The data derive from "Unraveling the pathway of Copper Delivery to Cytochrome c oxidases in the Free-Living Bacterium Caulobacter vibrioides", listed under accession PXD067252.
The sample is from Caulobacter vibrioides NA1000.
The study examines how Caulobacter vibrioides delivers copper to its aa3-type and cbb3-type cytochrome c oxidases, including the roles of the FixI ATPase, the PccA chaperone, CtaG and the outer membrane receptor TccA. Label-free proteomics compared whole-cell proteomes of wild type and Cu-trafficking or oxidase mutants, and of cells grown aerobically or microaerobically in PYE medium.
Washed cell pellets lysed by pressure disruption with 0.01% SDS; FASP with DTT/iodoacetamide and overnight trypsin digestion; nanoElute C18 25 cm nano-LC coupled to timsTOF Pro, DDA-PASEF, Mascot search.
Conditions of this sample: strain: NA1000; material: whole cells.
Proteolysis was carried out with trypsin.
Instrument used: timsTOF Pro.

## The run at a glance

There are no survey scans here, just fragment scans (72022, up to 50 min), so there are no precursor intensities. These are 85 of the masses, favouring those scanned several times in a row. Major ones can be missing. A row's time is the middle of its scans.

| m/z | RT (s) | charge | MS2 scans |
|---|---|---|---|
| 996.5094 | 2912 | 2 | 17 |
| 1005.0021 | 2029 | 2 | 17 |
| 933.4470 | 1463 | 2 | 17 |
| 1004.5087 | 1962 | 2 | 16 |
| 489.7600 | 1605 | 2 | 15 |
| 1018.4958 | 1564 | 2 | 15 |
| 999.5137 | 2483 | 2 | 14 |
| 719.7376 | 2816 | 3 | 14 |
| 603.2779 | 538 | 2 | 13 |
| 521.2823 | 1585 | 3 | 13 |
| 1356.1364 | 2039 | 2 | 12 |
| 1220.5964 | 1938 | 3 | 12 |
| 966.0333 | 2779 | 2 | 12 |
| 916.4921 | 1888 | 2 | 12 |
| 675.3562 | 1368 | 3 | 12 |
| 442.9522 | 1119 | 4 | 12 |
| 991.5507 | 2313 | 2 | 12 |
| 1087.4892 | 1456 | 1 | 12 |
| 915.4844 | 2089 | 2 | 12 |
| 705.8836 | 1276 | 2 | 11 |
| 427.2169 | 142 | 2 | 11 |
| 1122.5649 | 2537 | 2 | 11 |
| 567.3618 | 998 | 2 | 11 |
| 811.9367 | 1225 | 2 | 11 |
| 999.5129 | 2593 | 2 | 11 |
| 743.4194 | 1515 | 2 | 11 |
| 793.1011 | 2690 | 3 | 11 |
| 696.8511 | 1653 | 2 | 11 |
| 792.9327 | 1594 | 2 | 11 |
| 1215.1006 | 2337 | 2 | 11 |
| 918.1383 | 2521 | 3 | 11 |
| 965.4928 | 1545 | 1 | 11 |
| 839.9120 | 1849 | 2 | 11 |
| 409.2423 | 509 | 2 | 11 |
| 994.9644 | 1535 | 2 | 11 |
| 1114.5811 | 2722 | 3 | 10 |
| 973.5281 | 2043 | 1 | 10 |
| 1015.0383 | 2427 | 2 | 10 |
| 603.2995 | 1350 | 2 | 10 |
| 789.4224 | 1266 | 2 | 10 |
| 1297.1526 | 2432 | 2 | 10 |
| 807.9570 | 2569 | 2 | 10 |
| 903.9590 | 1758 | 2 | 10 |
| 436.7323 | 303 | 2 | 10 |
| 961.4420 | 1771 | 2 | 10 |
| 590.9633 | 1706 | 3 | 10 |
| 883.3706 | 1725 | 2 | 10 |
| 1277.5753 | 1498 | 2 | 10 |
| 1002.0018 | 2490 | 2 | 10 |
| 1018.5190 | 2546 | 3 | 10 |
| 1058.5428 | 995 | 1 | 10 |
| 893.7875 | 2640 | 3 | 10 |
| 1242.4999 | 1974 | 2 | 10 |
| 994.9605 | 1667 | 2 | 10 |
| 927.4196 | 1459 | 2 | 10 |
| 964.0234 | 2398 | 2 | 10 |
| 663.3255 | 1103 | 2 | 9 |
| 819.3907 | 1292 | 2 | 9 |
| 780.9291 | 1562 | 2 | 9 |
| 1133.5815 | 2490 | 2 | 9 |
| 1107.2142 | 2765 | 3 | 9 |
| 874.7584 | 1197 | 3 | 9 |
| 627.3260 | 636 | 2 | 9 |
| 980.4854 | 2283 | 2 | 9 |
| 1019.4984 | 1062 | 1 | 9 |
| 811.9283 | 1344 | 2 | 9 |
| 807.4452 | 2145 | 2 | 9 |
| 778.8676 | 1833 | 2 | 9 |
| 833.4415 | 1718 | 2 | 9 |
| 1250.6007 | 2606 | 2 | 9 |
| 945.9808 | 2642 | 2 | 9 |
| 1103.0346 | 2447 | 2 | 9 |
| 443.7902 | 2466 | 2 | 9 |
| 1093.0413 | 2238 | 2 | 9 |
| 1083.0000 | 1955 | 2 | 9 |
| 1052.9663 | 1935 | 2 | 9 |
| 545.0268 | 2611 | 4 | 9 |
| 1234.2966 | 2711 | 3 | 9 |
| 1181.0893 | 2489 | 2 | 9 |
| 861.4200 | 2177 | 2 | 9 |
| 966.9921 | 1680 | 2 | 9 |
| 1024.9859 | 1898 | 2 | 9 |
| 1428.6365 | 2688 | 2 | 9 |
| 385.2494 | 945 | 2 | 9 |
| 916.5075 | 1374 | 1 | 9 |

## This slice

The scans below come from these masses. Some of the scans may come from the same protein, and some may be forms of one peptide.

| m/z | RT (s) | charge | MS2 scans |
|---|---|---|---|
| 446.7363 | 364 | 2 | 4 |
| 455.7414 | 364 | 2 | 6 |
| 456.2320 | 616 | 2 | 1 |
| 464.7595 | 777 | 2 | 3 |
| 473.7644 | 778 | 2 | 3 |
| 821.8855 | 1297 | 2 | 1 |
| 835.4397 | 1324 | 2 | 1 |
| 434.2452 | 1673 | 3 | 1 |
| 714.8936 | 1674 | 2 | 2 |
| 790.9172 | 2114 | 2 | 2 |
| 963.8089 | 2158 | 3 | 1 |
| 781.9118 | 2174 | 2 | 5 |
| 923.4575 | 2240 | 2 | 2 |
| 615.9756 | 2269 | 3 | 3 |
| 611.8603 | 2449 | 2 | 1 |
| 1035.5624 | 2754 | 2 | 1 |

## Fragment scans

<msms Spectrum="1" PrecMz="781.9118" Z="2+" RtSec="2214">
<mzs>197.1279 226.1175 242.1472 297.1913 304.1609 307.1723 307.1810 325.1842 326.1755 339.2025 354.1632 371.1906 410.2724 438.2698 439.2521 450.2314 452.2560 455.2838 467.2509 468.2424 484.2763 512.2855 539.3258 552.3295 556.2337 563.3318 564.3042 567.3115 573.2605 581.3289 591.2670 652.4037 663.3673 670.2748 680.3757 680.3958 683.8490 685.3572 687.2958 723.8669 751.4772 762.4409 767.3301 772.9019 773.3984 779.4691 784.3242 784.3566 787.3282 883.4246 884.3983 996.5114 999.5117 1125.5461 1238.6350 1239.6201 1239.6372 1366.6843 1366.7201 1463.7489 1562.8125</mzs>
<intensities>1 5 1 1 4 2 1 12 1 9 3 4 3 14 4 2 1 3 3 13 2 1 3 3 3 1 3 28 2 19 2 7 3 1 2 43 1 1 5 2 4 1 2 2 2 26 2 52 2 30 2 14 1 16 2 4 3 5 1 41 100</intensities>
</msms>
Annotated peaks: 304.16 y2, 573.26 y5, 784.36 y7, 883.42 y8, 996.51 y9, 1125.55 y10, 1238.64 y11, 1366.68 y12, 683.85 y12²⁺, 1463.75 y13, 197.13 b2, 325.18 b3, 438.27 b4, 567.31 b5, 680.40 b6, 779.47 b7, 556.23 y5-NH3, 670.27 y6-NH3, 767.33 y7-NH3, 723.87 y13-NH3²⁺, 307.17 b3-H2O, 663.37 b6-NH3, 762.44 b7-NH3, 297.19 a3, 410.27 a4, 652.40 a6, 772.90 precursor-H2O²⁺, 773.40 precursor-NH3²⁺, 1562.81 precursor, 226.12 internal PQ, 242.15 internal QL, 339.20 internal PQL, 371.19 internal QLE, 439.25 internal EIVP, 455.28 internal LEIV, 468.24 internal PQLE, 484.28 internal QLEI, 581.33 internal PQLEI
Putative peptide: VPQLEIVPNS[-18.0106]AEER, 55% or VPQLEIVPNSAE[-18.0106]ER, 30%
Too few site-determining ions to place the modification firmly.
From: Alpha-S1-casein (CSN1S1, P02662, Bos taurus), a common contaminant

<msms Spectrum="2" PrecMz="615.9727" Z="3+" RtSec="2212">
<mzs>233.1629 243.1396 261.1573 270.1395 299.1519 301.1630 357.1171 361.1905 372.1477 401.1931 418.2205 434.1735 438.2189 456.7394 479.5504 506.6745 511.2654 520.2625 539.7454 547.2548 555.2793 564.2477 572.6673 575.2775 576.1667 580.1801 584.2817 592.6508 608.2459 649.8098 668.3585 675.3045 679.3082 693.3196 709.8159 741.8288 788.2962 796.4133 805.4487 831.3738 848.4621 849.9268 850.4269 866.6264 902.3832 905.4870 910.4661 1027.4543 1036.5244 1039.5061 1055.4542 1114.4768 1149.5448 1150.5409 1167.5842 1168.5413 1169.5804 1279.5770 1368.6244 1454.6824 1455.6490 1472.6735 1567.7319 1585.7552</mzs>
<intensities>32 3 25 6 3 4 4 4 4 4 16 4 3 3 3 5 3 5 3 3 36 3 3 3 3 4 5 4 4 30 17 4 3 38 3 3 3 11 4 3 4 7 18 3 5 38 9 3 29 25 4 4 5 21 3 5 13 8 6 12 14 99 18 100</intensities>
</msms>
Annotated peaks: 418.22 y3, 555.28 y4, 668.36 y5, 796.41 y6, 910.47 y7, 1039.51 y8, 520.26 y8²⁺, 1167.58 y9, 584.28 y9²⁺, 649.81 y10²⁺, 693.32 y11²⁺, 1472.67 y12, 1585.76 y13, 849.93 y14²⁺, 261.16 b2, 401.19 y3-NH3, 1149.54 y9-H2O, 1150.54 y9-NH3, 575.28 y9-H2O²⁺, 1368.62 y11-NH3, 1454.68 y12-H2O, 1455.65 y12-NH3, 1567.73 y13-H2O, 233.16 a2, 434.17 internal SSMQ
Putative peptide: FLISSMQENQLHGWR, 99%
From: Vegetatible incompatibility protein HET-E-1 (CCNA_00326, A0A0H3C517)

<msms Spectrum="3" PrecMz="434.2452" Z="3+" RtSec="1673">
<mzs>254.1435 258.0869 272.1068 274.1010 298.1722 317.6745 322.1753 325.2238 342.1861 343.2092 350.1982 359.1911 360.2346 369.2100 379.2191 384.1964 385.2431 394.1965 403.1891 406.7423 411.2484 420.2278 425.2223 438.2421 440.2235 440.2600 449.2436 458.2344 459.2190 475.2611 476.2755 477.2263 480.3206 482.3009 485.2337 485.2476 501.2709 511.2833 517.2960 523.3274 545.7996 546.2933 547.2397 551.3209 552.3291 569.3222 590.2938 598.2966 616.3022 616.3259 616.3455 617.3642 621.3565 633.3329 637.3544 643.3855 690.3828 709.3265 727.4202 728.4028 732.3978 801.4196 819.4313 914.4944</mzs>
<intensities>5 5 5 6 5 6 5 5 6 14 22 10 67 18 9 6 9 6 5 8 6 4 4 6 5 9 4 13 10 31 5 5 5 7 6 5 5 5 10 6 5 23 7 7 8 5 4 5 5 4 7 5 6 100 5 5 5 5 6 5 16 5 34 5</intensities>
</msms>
Annotated peaks: 360.23 y3, 475.26 y4, 546.29 y5, 633.33 y6, 732.40 y7, 819.43 y8, 545.80 y11²⁺, 298.17 b3, 369.21 b4, 482.30 b5, 569.32 b6, 343.21 y3-NH3, 458.23 y4-NH3, 616.30 y6-NH3, 801.42 y8-H2O, 914.49 y9-H2O, 551.32 b6-H2O, 274.10 internal SAD, 359.19 internal SALS, 385.24 internal ISAL
Putative peptide: PISALSVSADGKR, 99%
From: Vegetatible incompatibility protein HET-E-1 (CCNA_00326, A0A0H3C517)

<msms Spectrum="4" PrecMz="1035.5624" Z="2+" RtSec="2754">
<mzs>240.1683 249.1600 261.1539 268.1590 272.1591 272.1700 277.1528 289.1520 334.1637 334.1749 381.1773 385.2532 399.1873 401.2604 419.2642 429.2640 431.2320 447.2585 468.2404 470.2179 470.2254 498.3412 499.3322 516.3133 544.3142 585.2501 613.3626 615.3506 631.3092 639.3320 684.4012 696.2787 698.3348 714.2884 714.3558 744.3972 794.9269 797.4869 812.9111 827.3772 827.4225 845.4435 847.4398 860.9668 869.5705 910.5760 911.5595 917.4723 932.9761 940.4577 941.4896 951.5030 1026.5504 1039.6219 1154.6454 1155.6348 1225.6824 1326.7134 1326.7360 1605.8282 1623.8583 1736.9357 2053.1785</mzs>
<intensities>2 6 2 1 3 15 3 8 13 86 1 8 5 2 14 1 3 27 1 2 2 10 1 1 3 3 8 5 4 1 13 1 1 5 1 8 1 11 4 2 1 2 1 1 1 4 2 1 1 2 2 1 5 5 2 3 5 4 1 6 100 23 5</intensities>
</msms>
Annotated peaks: 272.17 y2, 385.25 y3, 498.34 y4, 613.36 y5, 684.40 y6, 797.49 y7, 910.58 y8, 1039.62 y9, 1154.65 y10, 1225.68 y11, 1326.74 y12, 1623.86 y15, 1736.94 y16, 334.17 b3, 447.26 b4, 544.31 b5, 615.35 b6, 744.40 b7, 845.44 b8, 1605.83 y15-H2O, 941.49 y17-H2O²⁺, 827.42 b8-H2O, 419.26 a4, 1026.55 precursor-H2O²⁺, 249.16 internal LY-CO, 277.15 internal LY, 399.19 internal PAET, 470.23 internal PAETA, 585.25 internal PAETAD
Putative peptide: GLYIPAETADEIIADLIPR, 95%
From: pyridoxal kinase (CCNA_00256, A0A0H3C5I0)

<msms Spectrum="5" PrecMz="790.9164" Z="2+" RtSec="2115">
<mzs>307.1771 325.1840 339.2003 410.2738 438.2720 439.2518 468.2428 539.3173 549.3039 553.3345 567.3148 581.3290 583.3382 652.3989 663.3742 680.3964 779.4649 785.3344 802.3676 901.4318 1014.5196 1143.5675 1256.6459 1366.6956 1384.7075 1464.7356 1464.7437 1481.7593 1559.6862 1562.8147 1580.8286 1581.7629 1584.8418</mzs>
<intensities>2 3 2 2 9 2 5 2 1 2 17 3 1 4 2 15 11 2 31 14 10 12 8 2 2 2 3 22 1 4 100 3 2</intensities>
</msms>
Annotated peaks: 802.37 y7, 901.43 y8, 1014.52 y9, 1143.57 y10, 1256.65 y11, 1384.71 y12, 1481.76 y13, 325.18 b3, 438.27 b4, 567.31 b5, 680.40 b6, 779.46 b7, 785.33 y7-NH3, 1366.70 y12-H2O, 1464.74 y13-NH3, 307.18 b3-H2O, 549.30 b5-H2O, 663.37 b6-NH3, 410.27 a4, 539.32 a5, 652.40 a6, 1580.83 precursor, 339.20 internal PQL, 439.25 internal EIVP, 468.24 internal PQLE, 581.33 internal PQLEI
Putative peptide: VPQLEIVPNSAEER, 99%
From: Alpha-S1-casein (CSN1S1, P02662, Bos taurus), a common contaminant

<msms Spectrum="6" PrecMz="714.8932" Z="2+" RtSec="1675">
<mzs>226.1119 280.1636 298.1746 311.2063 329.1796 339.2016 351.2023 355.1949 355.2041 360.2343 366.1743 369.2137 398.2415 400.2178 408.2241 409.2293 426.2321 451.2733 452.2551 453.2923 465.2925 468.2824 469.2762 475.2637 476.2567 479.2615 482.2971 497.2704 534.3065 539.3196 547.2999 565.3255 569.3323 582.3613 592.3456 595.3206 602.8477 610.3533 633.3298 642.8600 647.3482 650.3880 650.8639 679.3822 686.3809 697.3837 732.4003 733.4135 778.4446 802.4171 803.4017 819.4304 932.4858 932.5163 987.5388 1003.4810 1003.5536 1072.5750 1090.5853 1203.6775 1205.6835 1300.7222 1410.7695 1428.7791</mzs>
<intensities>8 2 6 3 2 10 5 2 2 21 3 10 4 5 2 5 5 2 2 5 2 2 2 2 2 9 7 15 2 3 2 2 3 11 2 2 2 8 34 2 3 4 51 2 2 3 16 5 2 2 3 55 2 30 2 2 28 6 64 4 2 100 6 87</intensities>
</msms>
Compared with scan 3, the neutral mass is about 128.06 Da heavier. Recurring here: scan 3's y3, y4, y6, y7 and y8. Moved by the same mass: that scan's b3 to 426.23 (b5 here), b4 to 497.27 (b6 here), b5 to 610.35 (b7 here), b6 to 697.38 (b8 here).
Annotated peaks: 360.23 y3, 475.26 y4, 633.33 y6, 732.40 y7, 819.43 y8, 932.52 y9, 1003.55 y10, 1090.59 y11, 1203.68 y12, 1300.72 y13, 650.86 y13²⁺, 686.38 y14²⁺, 339.20 b4, 426.23 b5, 497.27 b6, 610.35 b7, 697.38 b8, 1072.58 y11-H2O, 408.22 b5-H2O, 479.26 b6-H2O, 592.35 b7-H2O, 679.38 b8-H2O, 778.44 b9-H2O, 311.21 a4, 398.24 a5, 469.28 a6, 582.36 a7, 1428.78 precursor, 280.16 internal PIS-H2O, 298.17 internal PIS, 369.21 internal APIS, 482.30 internal PISAL, 569.33 internal PISALS
Putative peptide: GAPISALSVSADGKR, 99%
From: Vegetatible incompatibility protein HET-E-1 (CCNA_00326, A0A0H3C517)

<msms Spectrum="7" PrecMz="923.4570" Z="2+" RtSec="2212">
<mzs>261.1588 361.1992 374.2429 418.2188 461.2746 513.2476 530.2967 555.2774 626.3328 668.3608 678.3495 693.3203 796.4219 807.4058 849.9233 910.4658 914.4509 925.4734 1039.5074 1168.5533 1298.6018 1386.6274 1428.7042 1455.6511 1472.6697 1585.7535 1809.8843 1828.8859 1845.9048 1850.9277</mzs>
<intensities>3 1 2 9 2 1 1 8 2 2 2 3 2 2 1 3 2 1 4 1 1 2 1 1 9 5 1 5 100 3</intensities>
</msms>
The same neutral mass as scan 2, in a different charge state and at about the same time. The peaks in common include scan 2's y5, y6, y7, y8, y11²⁺, y12, y13 and y14²⁺.
Annotated peaks: 361.20 y2, 418.22 y3, 555.28 y4, 668.36 y5, 796.42 y6, 910.47 y7, 1039.51 y8, 1298.60 y10, 693.32 y11²⁺, 1472.67 y12, 1585.75 y13, 849.92 y14²⁺, 261.16 b2, 374.24 b3, 461.27 b4, 807.41 b7, 1428.70 b12, 1455.65 y12-NH3, 530.30 b5-H2O, 914.45 precursor-H2O²⁺, 1845.90 precursor
Putative peptide: FLISSMQENQLHGWR, 99%
From: Vegetatible incompatibility protein HET-E-1 (CCNA_00326, A0A0H3C517)

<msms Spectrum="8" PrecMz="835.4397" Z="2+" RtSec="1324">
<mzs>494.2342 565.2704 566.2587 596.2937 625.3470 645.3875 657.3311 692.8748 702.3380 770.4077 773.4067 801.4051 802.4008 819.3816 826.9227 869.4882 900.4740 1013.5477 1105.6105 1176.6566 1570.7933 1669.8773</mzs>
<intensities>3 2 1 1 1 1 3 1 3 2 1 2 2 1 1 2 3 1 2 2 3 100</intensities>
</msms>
Annotated peaks: 657.33 y6, 770.41 y7, 869.49 y8, 1105.61 y10, 1176.66 y11, 692.87 y13²⁺, 1570.79 y15, 494.23 b5, 565.27 b6, 702.34 b7, 801.41 b8, 900.47 b9, 1013.55 b10, 773.41 a8, 826.92 precursor-NH3²⁺, 1669.88 precursor
Putative peptide: VGEHAAHVVLGPEAQR, 99%
From: PTS system, N-acetylglucosamine-specific IIBC component (CCNA_00458, A0A0H3C5G3)

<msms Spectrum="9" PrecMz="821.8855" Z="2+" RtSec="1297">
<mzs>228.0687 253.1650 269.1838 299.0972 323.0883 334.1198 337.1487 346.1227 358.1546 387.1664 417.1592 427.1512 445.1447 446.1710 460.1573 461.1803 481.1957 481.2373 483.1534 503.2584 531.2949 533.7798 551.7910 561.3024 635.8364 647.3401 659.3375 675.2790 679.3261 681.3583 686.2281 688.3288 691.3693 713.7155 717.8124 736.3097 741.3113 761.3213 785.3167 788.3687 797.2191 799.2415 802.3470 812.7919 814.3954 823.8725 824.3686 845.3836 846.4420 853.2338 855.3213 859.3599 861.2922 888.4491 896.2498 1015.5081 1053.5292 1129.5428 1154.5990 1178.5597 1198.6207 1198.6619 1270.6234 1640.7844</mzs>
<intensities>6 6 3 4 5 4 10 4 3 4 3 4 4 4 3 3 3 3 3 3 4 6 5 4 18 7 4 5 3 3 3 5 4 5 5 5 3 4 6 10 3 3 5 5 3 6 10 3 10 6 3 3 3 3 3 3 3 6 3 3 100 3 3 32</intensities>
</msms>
Annotated peaks: 647.34 y7, 846.44 y9, 1198.62 y13, 427.15 b4-H2O, 346.12 a3, 481.24 internal PPSAQ
Putative peptide: EDEAPPSAQAVTTGGGR, 60%
From: PTS system, N-acetylglucosamine-specific IIBC component (CCNA_00458, A0A0H3C5G3), if the peptide is right

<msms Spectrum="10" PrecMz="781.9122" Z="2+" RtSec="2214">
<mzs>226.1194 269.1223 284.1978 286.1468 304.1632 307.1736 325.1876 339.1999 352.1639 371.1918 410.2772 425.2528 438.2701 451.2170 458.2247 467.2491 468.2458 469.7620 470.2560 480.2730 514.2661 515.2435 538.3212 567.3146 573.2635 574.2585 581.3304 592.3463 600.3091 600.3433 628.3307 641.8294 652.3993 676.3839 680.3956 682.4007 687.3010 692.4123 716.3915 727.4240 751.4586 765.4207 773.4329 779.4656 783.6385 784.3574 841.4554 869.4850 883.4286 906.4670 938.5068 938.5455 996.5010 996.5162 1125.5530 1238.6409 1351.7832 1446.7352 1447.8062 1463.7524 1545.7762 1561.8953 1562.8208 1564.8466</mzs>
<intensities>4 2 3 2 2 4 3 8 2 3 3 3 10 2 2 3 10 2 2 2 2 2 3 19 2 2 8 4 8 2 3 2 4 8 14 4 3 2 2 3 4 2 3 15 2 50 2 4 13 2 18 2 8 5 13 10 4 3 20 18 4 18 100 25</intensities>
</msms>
Annotated peaks: 304.16 y2, 573.26 y5, 687.30 y6, 784.36 y7, 883.43 y8, 996.52 y9, 1125.55 y10, 1238.64 y11, 1463.75 y13, 325.19 b3, 438.27 b4, 567.31 b5, 680.40 b6, 779.47 b7, 286.15 y2-H2O, 1446.74 y13-NH3, 307.17 b3-H2O, 410.28 a4, 652.40 a6, 1562.82 precursor, 352.16 internal PNS[-18.0106]A, 371.19 internal QLE, 468.25 internal PQLE, 581.33 internal PQLEI
Putative peptide: VPQLEIVPNS[-18.0106]AEER, 45% or VPQLEIVPNSAE[-18.0106]ER, 25% or VPQLEIVPNSAEE[-18.0106]R, 20%
Too few site-determining ions to place the modification firmly.
From: Alpha-S1-casein (CSN1S1, P02662, Bos taurus), a common contaminant

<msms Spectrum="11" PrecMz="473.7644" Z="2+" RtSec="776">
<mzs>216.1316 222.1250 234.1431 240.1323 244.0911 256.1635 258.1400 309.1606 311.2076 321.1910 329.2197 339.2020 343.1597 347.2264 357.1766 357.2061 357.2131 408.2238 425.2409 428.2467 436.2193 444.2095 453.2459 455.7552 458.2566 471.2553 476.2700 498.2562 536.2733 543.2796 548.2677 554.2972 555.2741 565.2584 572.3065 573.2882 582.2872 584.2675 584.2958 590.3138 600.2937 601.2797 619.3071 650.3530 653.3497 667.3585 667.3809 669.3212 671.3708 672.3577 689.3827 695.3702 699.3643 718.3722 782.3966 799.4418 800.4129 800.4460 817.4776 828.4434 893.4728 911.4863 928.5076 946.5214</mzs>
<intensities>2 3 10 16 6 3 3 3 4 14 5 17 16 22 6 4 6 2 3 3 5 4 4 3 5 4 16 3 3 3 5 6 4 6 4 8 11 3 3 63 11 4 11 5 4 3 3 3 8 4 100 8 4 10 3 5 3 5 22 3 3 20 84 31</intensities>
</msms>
Annotated peaks: 234.14 y2, 347.23 y3, 476.27 y4, 590.31 y5, 689.38 y6, 817.48 y7, 258.14 b2, 357.21 b3, 471.26 b4, 600.29 b5, 800.41 b7, 216.13 y2-H2O, 458.26 y4-H2O, 572.31 y5-H2O, 573.29 y5-NH3, 671.37 y6-H2O, 672.36 y6-NH3, 800.45 y7-NH3, 240.13 b2-H2O, 339.20 b3-H2O, 453.25 b4-H2O, 582.29 b5-H2O, 695.37 b6-H2O, 782.40 b7-H2O, 329.22 a3, 946.52 precursor, 244.09 internal NE, 343.16 internal VNE, 357.18 internal NEL, 444.21 internal NELS
Putative peptide: EKVNELSK, 99%
From: Alpha-S1-casein (CSN1S1, P02662, Bos taurus), a common contaminant

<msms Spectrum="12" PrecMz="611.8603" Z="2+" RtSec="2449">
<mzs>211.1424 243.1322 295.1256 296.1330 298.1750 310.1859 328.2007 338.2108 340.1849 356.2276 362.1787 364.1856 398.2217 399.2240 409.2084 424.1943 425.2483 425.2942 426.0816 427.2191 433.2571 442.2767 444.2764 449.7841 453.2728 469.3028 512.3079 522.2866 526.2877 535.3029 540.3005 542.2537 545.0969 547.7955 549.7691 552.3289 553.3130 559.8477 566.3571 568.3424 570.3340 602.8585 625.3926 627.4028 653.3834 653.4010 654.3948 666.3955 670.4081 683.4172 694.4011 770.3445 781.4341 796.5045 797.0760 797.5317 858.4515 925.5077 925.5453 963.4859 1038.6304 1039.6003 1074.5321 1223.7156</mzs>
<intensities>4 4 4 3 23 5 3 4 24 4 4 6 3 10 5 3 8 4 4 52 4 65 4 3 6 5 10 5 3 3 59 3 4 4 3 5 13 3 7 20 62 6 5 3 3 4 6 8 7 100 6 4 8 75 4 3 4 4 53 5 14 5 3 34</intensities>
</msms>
Annotated peaks: 442.28 y4, 570.33 y5, 683.42 y6, 796.50 y7, 925.55 y8, 1038.63 y9, 568.34 y10²⁺, 298.18 b3, 427.22 b4, 540.30 b5, 653.38 b6, 781.43 b7, 328.20 y3-NH3, 425.25 y4-NH3, 553.31 y5-NH3, 666.40 y6-NH3, 409.21 b4-H2O, 522.29 b5-H2O, 399.22 a4, 512.31 a5, 625.39 a6, 602.86 precursor-H2O²⁺, 211.14 internal PL, 243.13 internal LE, 340.18 internal PLE, 453.27 internal PLEI, 469.30 internal LEIL, 566.36 internal PLEIL
Putative peptide: SPLEILQPLGR, 99%
From: PTS system, N-acetylglucosamine-specific IIBC component (CCNA_00458, A0A0H3C5G3)

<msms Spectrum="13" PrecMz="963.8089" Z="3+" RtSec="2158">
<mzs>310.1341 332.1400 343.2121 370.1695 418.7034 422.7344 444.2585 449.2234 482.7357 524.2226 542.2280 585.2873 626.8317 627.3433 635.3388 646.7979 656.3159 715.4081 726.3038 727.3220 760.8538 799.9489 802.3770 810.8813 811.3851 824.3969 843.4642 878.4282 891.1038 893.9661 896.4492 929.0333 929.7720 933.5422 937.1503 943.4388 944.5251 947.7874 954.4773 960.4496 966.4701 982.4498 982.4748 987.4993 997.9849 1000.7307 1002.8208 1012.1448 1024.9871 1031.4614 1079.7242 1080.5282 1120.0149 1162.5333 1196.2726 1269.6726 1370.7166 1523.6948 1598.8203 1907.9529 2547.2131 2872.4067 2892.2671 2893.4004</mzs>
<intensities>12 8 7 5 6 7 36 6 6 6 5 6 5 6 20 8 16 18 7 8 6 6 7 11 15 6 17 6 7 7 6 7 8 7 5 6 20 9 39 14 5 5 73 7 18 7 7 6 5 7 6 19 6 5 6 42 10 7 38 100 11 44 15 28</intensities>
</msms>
Annotated peaks: 343.21 y3, 444.26 y4, 715.41 y7, 843.46 y8, 944.53 y9, 1269.67 y12, 635.34 y12²⁺, 1370.72 y13, 1598.82 y15, 1907.95 y18, 954.48 y18²⁺, 997.98 y19²⁺, 891.10 y26³⁺, 585.29 b5, 656.32 b6, 824.40 b8, 982.47 b10, 810.88 b16²⁺, 2547.21 b25, 626.83 y12-NH3²⁺, 1024.99 y20-NH3²⁺, 878.43 b9-NH3, 482.74 b10-H2O²⁺, 802.38 b16-NH3²⁺, 542.23 internal PDPMT, 811.39 b16²⁺ iso1
Putative peptide: AFTQHAPAASPPDPMTPDLTQSAITPAR, 90%
From: Sulfate adenylyltransferase subunit 2 (cysD, A0A0H3C6X6)

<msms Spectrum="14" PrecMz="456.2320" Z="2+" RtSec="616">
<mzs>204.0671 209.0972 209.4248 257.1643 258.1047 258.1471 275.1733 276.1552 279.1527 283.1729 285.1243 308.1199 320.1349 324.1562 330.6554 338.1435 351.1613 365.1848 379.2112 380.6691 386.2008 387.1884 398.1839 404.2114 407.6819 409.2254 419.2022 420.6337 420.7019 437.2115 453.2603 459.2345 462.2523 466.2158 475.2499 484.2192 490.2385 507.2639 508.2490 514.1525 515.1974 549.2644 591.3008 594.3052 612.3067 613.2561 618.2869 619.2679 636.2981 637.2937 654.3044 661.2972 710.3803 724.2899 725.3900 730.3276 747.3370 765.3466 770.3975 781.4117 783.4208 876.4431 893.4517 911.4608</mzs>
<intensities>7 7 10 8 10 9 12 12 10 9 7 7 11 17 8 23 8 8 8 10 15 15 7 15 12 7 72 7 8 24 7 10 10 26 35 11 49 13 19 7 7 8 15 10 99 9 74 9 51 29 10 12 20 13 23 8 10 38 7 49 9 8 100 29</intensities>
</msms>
Annotated peaks: 276.16 y2, 404.21 y3, 475.25 y4, 612.31 y5, 725.39 y6, 437.21 b4, 508.25 b5, 765.35 b7, 386.20 y3-H2O, 387.19 y3-NH3, 419.20 b4-H2O, 490.24 b5-H2O, 747.34 b7-H2O
Putative peptide: EGIHAQQ[+0.9840]K, 65% or EGIHAQ[+0.9840]QK, 30%
Too few site-determining ions to place the modification firmly.
From: Alpha-S1-casein (CSN1S1, P02662, Bos taurus), a common contaminant

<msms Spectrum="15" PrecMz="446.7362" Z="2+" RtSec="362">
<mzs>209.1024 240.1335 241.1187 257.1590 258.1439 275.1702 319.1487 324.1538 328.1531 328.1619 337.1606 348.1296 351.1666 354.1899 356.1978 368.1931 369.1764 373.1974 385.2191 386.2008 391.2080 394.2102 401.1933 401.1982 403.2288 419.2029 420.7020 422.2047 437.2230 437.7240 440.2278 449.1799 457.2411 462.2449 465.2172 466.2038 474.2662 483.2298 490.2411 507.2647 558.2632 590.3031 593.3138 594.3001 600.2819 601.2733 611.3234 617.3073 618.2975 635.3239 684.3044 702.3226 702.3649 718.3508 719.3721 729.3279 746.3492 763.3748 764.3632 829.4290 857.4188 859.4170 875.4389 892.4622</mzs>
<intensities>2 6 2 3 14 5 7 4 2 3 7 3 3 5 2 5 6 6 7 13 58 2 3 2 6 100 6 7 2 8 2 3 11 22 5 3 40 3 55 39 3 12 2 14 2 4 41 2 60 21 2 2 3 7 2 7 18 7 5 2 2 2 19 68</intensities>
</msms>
Annotated peaks: 275.17 y2, 403.23 y3, 474.27 y4, 611.32 y5, 419.20 b4, 490.24 b5, 618.30 b6, 746.35 b7, 257.16 y2-H2O, 258.14 y2-NH3, 385.22 y3-H2O, 386.20 y3-NH3, 457.24 y4-NH3, 594.30 y5-NH3, 401.19 b4-H2O, 600.28 b6-H2O, 601.27 b6-NH3, 729.33 b7-NH3, 391.21 a4, 462.24 a5, 590.30 a6, 437.72 precursor-H2O²⁺, 892.46 precursor, 209.10 internal HA, 328.16 internal AQQ, 337.16 internal HAQ, 465.22 internal HAQQ
Putative peptide: [-18.0106]-EGIHAQQK, 75%
From: Alpha-S1-casein (CSN1S1, P02662, Bos taurus), a common contaminant, if the peptide is right

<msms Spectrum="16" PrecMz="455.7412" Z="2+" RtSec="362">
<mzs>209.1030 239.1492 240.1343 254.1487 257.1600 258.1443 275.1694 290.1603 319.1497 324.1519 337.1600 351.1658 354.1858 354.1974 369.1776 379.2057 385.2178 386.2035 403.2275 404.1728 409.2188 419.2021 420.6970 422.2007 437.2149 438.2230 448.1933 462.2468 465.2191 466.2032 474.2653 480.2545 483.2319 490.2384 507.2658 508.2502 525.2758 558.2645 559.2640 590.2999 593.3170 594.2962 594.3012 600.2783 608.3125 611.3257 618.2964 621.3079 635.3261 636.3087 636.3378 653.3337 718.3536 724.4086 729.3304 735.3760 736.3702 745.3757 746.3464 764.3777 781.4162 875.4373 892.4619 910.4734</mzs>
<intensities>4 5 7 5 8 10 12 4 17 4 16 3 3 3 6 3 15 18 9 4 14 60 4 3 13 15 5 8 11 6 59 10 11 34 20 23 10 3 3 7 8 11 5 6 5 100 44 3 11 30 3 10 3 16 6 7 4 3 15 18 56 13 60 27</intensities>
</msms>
Annotated peaks: 275.17 y2, 403.23 y3, 474.27 y4, 611.33 y5, 724.41 y6, 781.42 y7, 437.21 b4, 508.25 b5, 636.31 b6, 764.38 b7, 257.16 y2-H2O, 258.14 y2-NH3, 385.22 y3-H2O, 386.20 y3-NH3, 594.30 y5-NH3, 354.20 y6-NH3²⁺, 419.20 b4-H2O, 490.24 b5-H2O, 618.30 b6-H2O, 746.35 b7-H2O, 409.22 a4, 480.25 a5, 608.31 a6, 736.37 a7, 910.47 precursor, 209.10 internal HA, 337.16 internal HAQ, 379.21 internal GIHA, 465.22 internal HAQQ
Putative peptide: EGIHAQQK, 99%
From: Alpha-S1-casein (CSN1S1, P02662, Bos taurus), a common contaminant

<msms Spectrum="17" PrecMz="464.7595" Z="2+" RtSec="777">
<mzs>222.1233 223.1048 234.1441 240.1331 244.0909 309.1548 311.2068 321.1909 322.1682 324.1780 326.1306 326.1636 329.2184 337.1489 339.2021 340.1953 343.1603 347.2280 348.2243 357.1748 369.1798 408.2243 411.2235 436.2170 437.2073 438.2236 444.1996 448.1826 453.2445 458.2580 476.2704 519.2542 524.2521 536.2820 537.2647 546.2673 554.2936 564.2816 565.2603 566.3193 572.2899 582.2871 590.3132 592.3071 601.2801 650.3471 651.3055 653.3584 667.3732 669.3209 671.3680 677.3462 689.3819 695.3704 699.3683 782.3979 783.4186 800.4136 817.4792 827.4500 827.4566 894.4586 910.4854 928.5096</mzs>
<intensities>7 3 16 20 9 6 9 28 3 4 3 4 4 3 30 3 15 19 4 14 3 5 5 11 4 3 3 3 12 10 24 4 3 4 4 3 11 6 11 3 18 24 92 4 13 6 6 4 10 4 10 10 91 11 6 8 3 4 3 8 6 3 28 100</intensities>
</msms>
Against scan 11, this peptide measures about 18.01 Da lighter. Recurring here: scan 11's y2, y3, y4, y5, y6 and y7. Moved by the same mass: scan 11's b2 to 240.13, b3 to 339.20, b4 to 453.24, b5 to 582.29, b7 to 782.40.
Annotated peaks: 234.14 y2, 347.23 y3, 476.27 y4, 590.31 y5, 689.38 y6, 817.48 y7, 240.13 b2, 339.20 b3, 453.24 b4, 582.29 b5, 695.37 b6, 782.40 b7, 329.22 y3-H2O, 458.26 y4-H2O, 671.37 y6-H2O, 222.12 b2-H2O, 223.10 b2-NH3, 321.19 b3-H2O, 436.22 b4-NH3, 564.28 b5-H2O, 565.26 b5-NH3, 311.21 a3, 554.29 a5, 667.37 a6, 928.51 precursor, 244.09 internal NE, 343.16 internal VNE, 357.17 internal NEL
Putative peptide: [-18.0106]-EKVNELSK, 90%
From: Alpha-S1-casein (CSN1S1, P02662, Bos taurus), a common contaminant

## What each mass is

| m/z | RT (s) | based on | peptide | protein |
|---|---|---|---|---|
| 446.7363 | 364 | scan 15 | [-18.0106]-EGIHAQQK (uncertain) | CSN1S1 of Bos taurus, a contaminant, if the peptide is right |
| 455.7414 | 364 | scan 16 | EGIHAQQK | CSN1S1 of Bos taurus, a contaminant |
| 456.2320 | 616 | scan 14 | EGIHAQQ[+0.9840]K (site uncertain) | CSN1S1 of Bos taurus, a contaminant |
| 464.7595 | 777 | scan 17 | [-18.0106]-EKVNELSK | CSN1S1 of Bos taurus, a contaminant |
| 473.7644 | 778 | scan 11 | EKVNELSK | CSN1S1 of Bos taurus, a contaminant |
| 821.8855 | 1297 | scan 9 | EDEAPPSAQAVTTGGGR (uncertain) | PTS system, N-acetylglucosamine-specific IIBC component (A0A0H3C5G3), if the peptide is right |
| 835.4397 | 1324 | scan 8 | VGEHAAHVVLGPEAQR | PTS system, N-acetylglucosamine-specific IIBC component (A0A0H3C5G3) |
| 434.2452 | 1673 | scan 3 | PISALSVSADGKR | Vegetatible incompatibility protein HET-E-1 (A0A0H3C517) |
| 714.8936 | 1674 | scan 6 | GAPISALSVSADGKR | Vegetatible incompatibility protein HET-E-1 (A0A0H3C517) |
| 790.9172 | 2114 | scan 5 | VPQLEIVPNSAEER | CSN1S1 of Bos taurus, a contaminant |
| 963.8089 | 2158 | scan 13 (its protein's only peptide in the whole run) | AFTQHAPAASPPDPMTPDLTQSAITPAR | cysD (rests on one peptide) |
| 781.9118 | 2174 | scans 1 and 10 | VPQLEIVPNS[-18.0106]AEER (site uncertain) | CSN1S1 of Bos taurus, a contaminant |
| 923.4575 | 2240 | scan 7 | FLISSMQENQLHGWR | Vegetatible incompatibility protein HET-E-1 (A0A0H3C517) |
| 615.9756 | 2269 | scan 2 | FLISSMQENQLHGWR | Vegetatible incompatibility protein HET-E-1 (A0A0H3C517) |
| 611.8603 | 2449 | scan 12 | SPLEILQPLGR | PTS system, N-acetylglucosamine-specific IIBC component (A0A0H3C5G3) |
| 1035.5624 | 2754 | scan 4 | GLYIPAETADEIIADLIPR | pyridoxal kinase (A0A0H3C5I0) |

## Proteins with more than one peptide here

- Scans 1, 5, 10, 11, 14, 16 and 17: 3 peptides of Alpha-S1-casein (CSN1S1, P02662, Bos taurus), a common contaminant. These scans cover residues 50-57, 121-134 and 140-147 of its 214 residues. Scan 15 may belong here too.
- Scans 2, 3, 6 and 7: 3 peptides of Vegetatible incompatibility protein HET-E-1 (CCNA_00326, A0A0H3C517). These scans cover residues 187-201 and 303-317 of its 343 residues.
- Scans 8 and 12: 2 peptides of PTS system, N-acetylglucosamine-specific IIBC component (CCNA_00458, A0A0H3C5G3). These scans cover residues 3-13 and 560-575 of its 584 residues. Scan 9 may belong here too.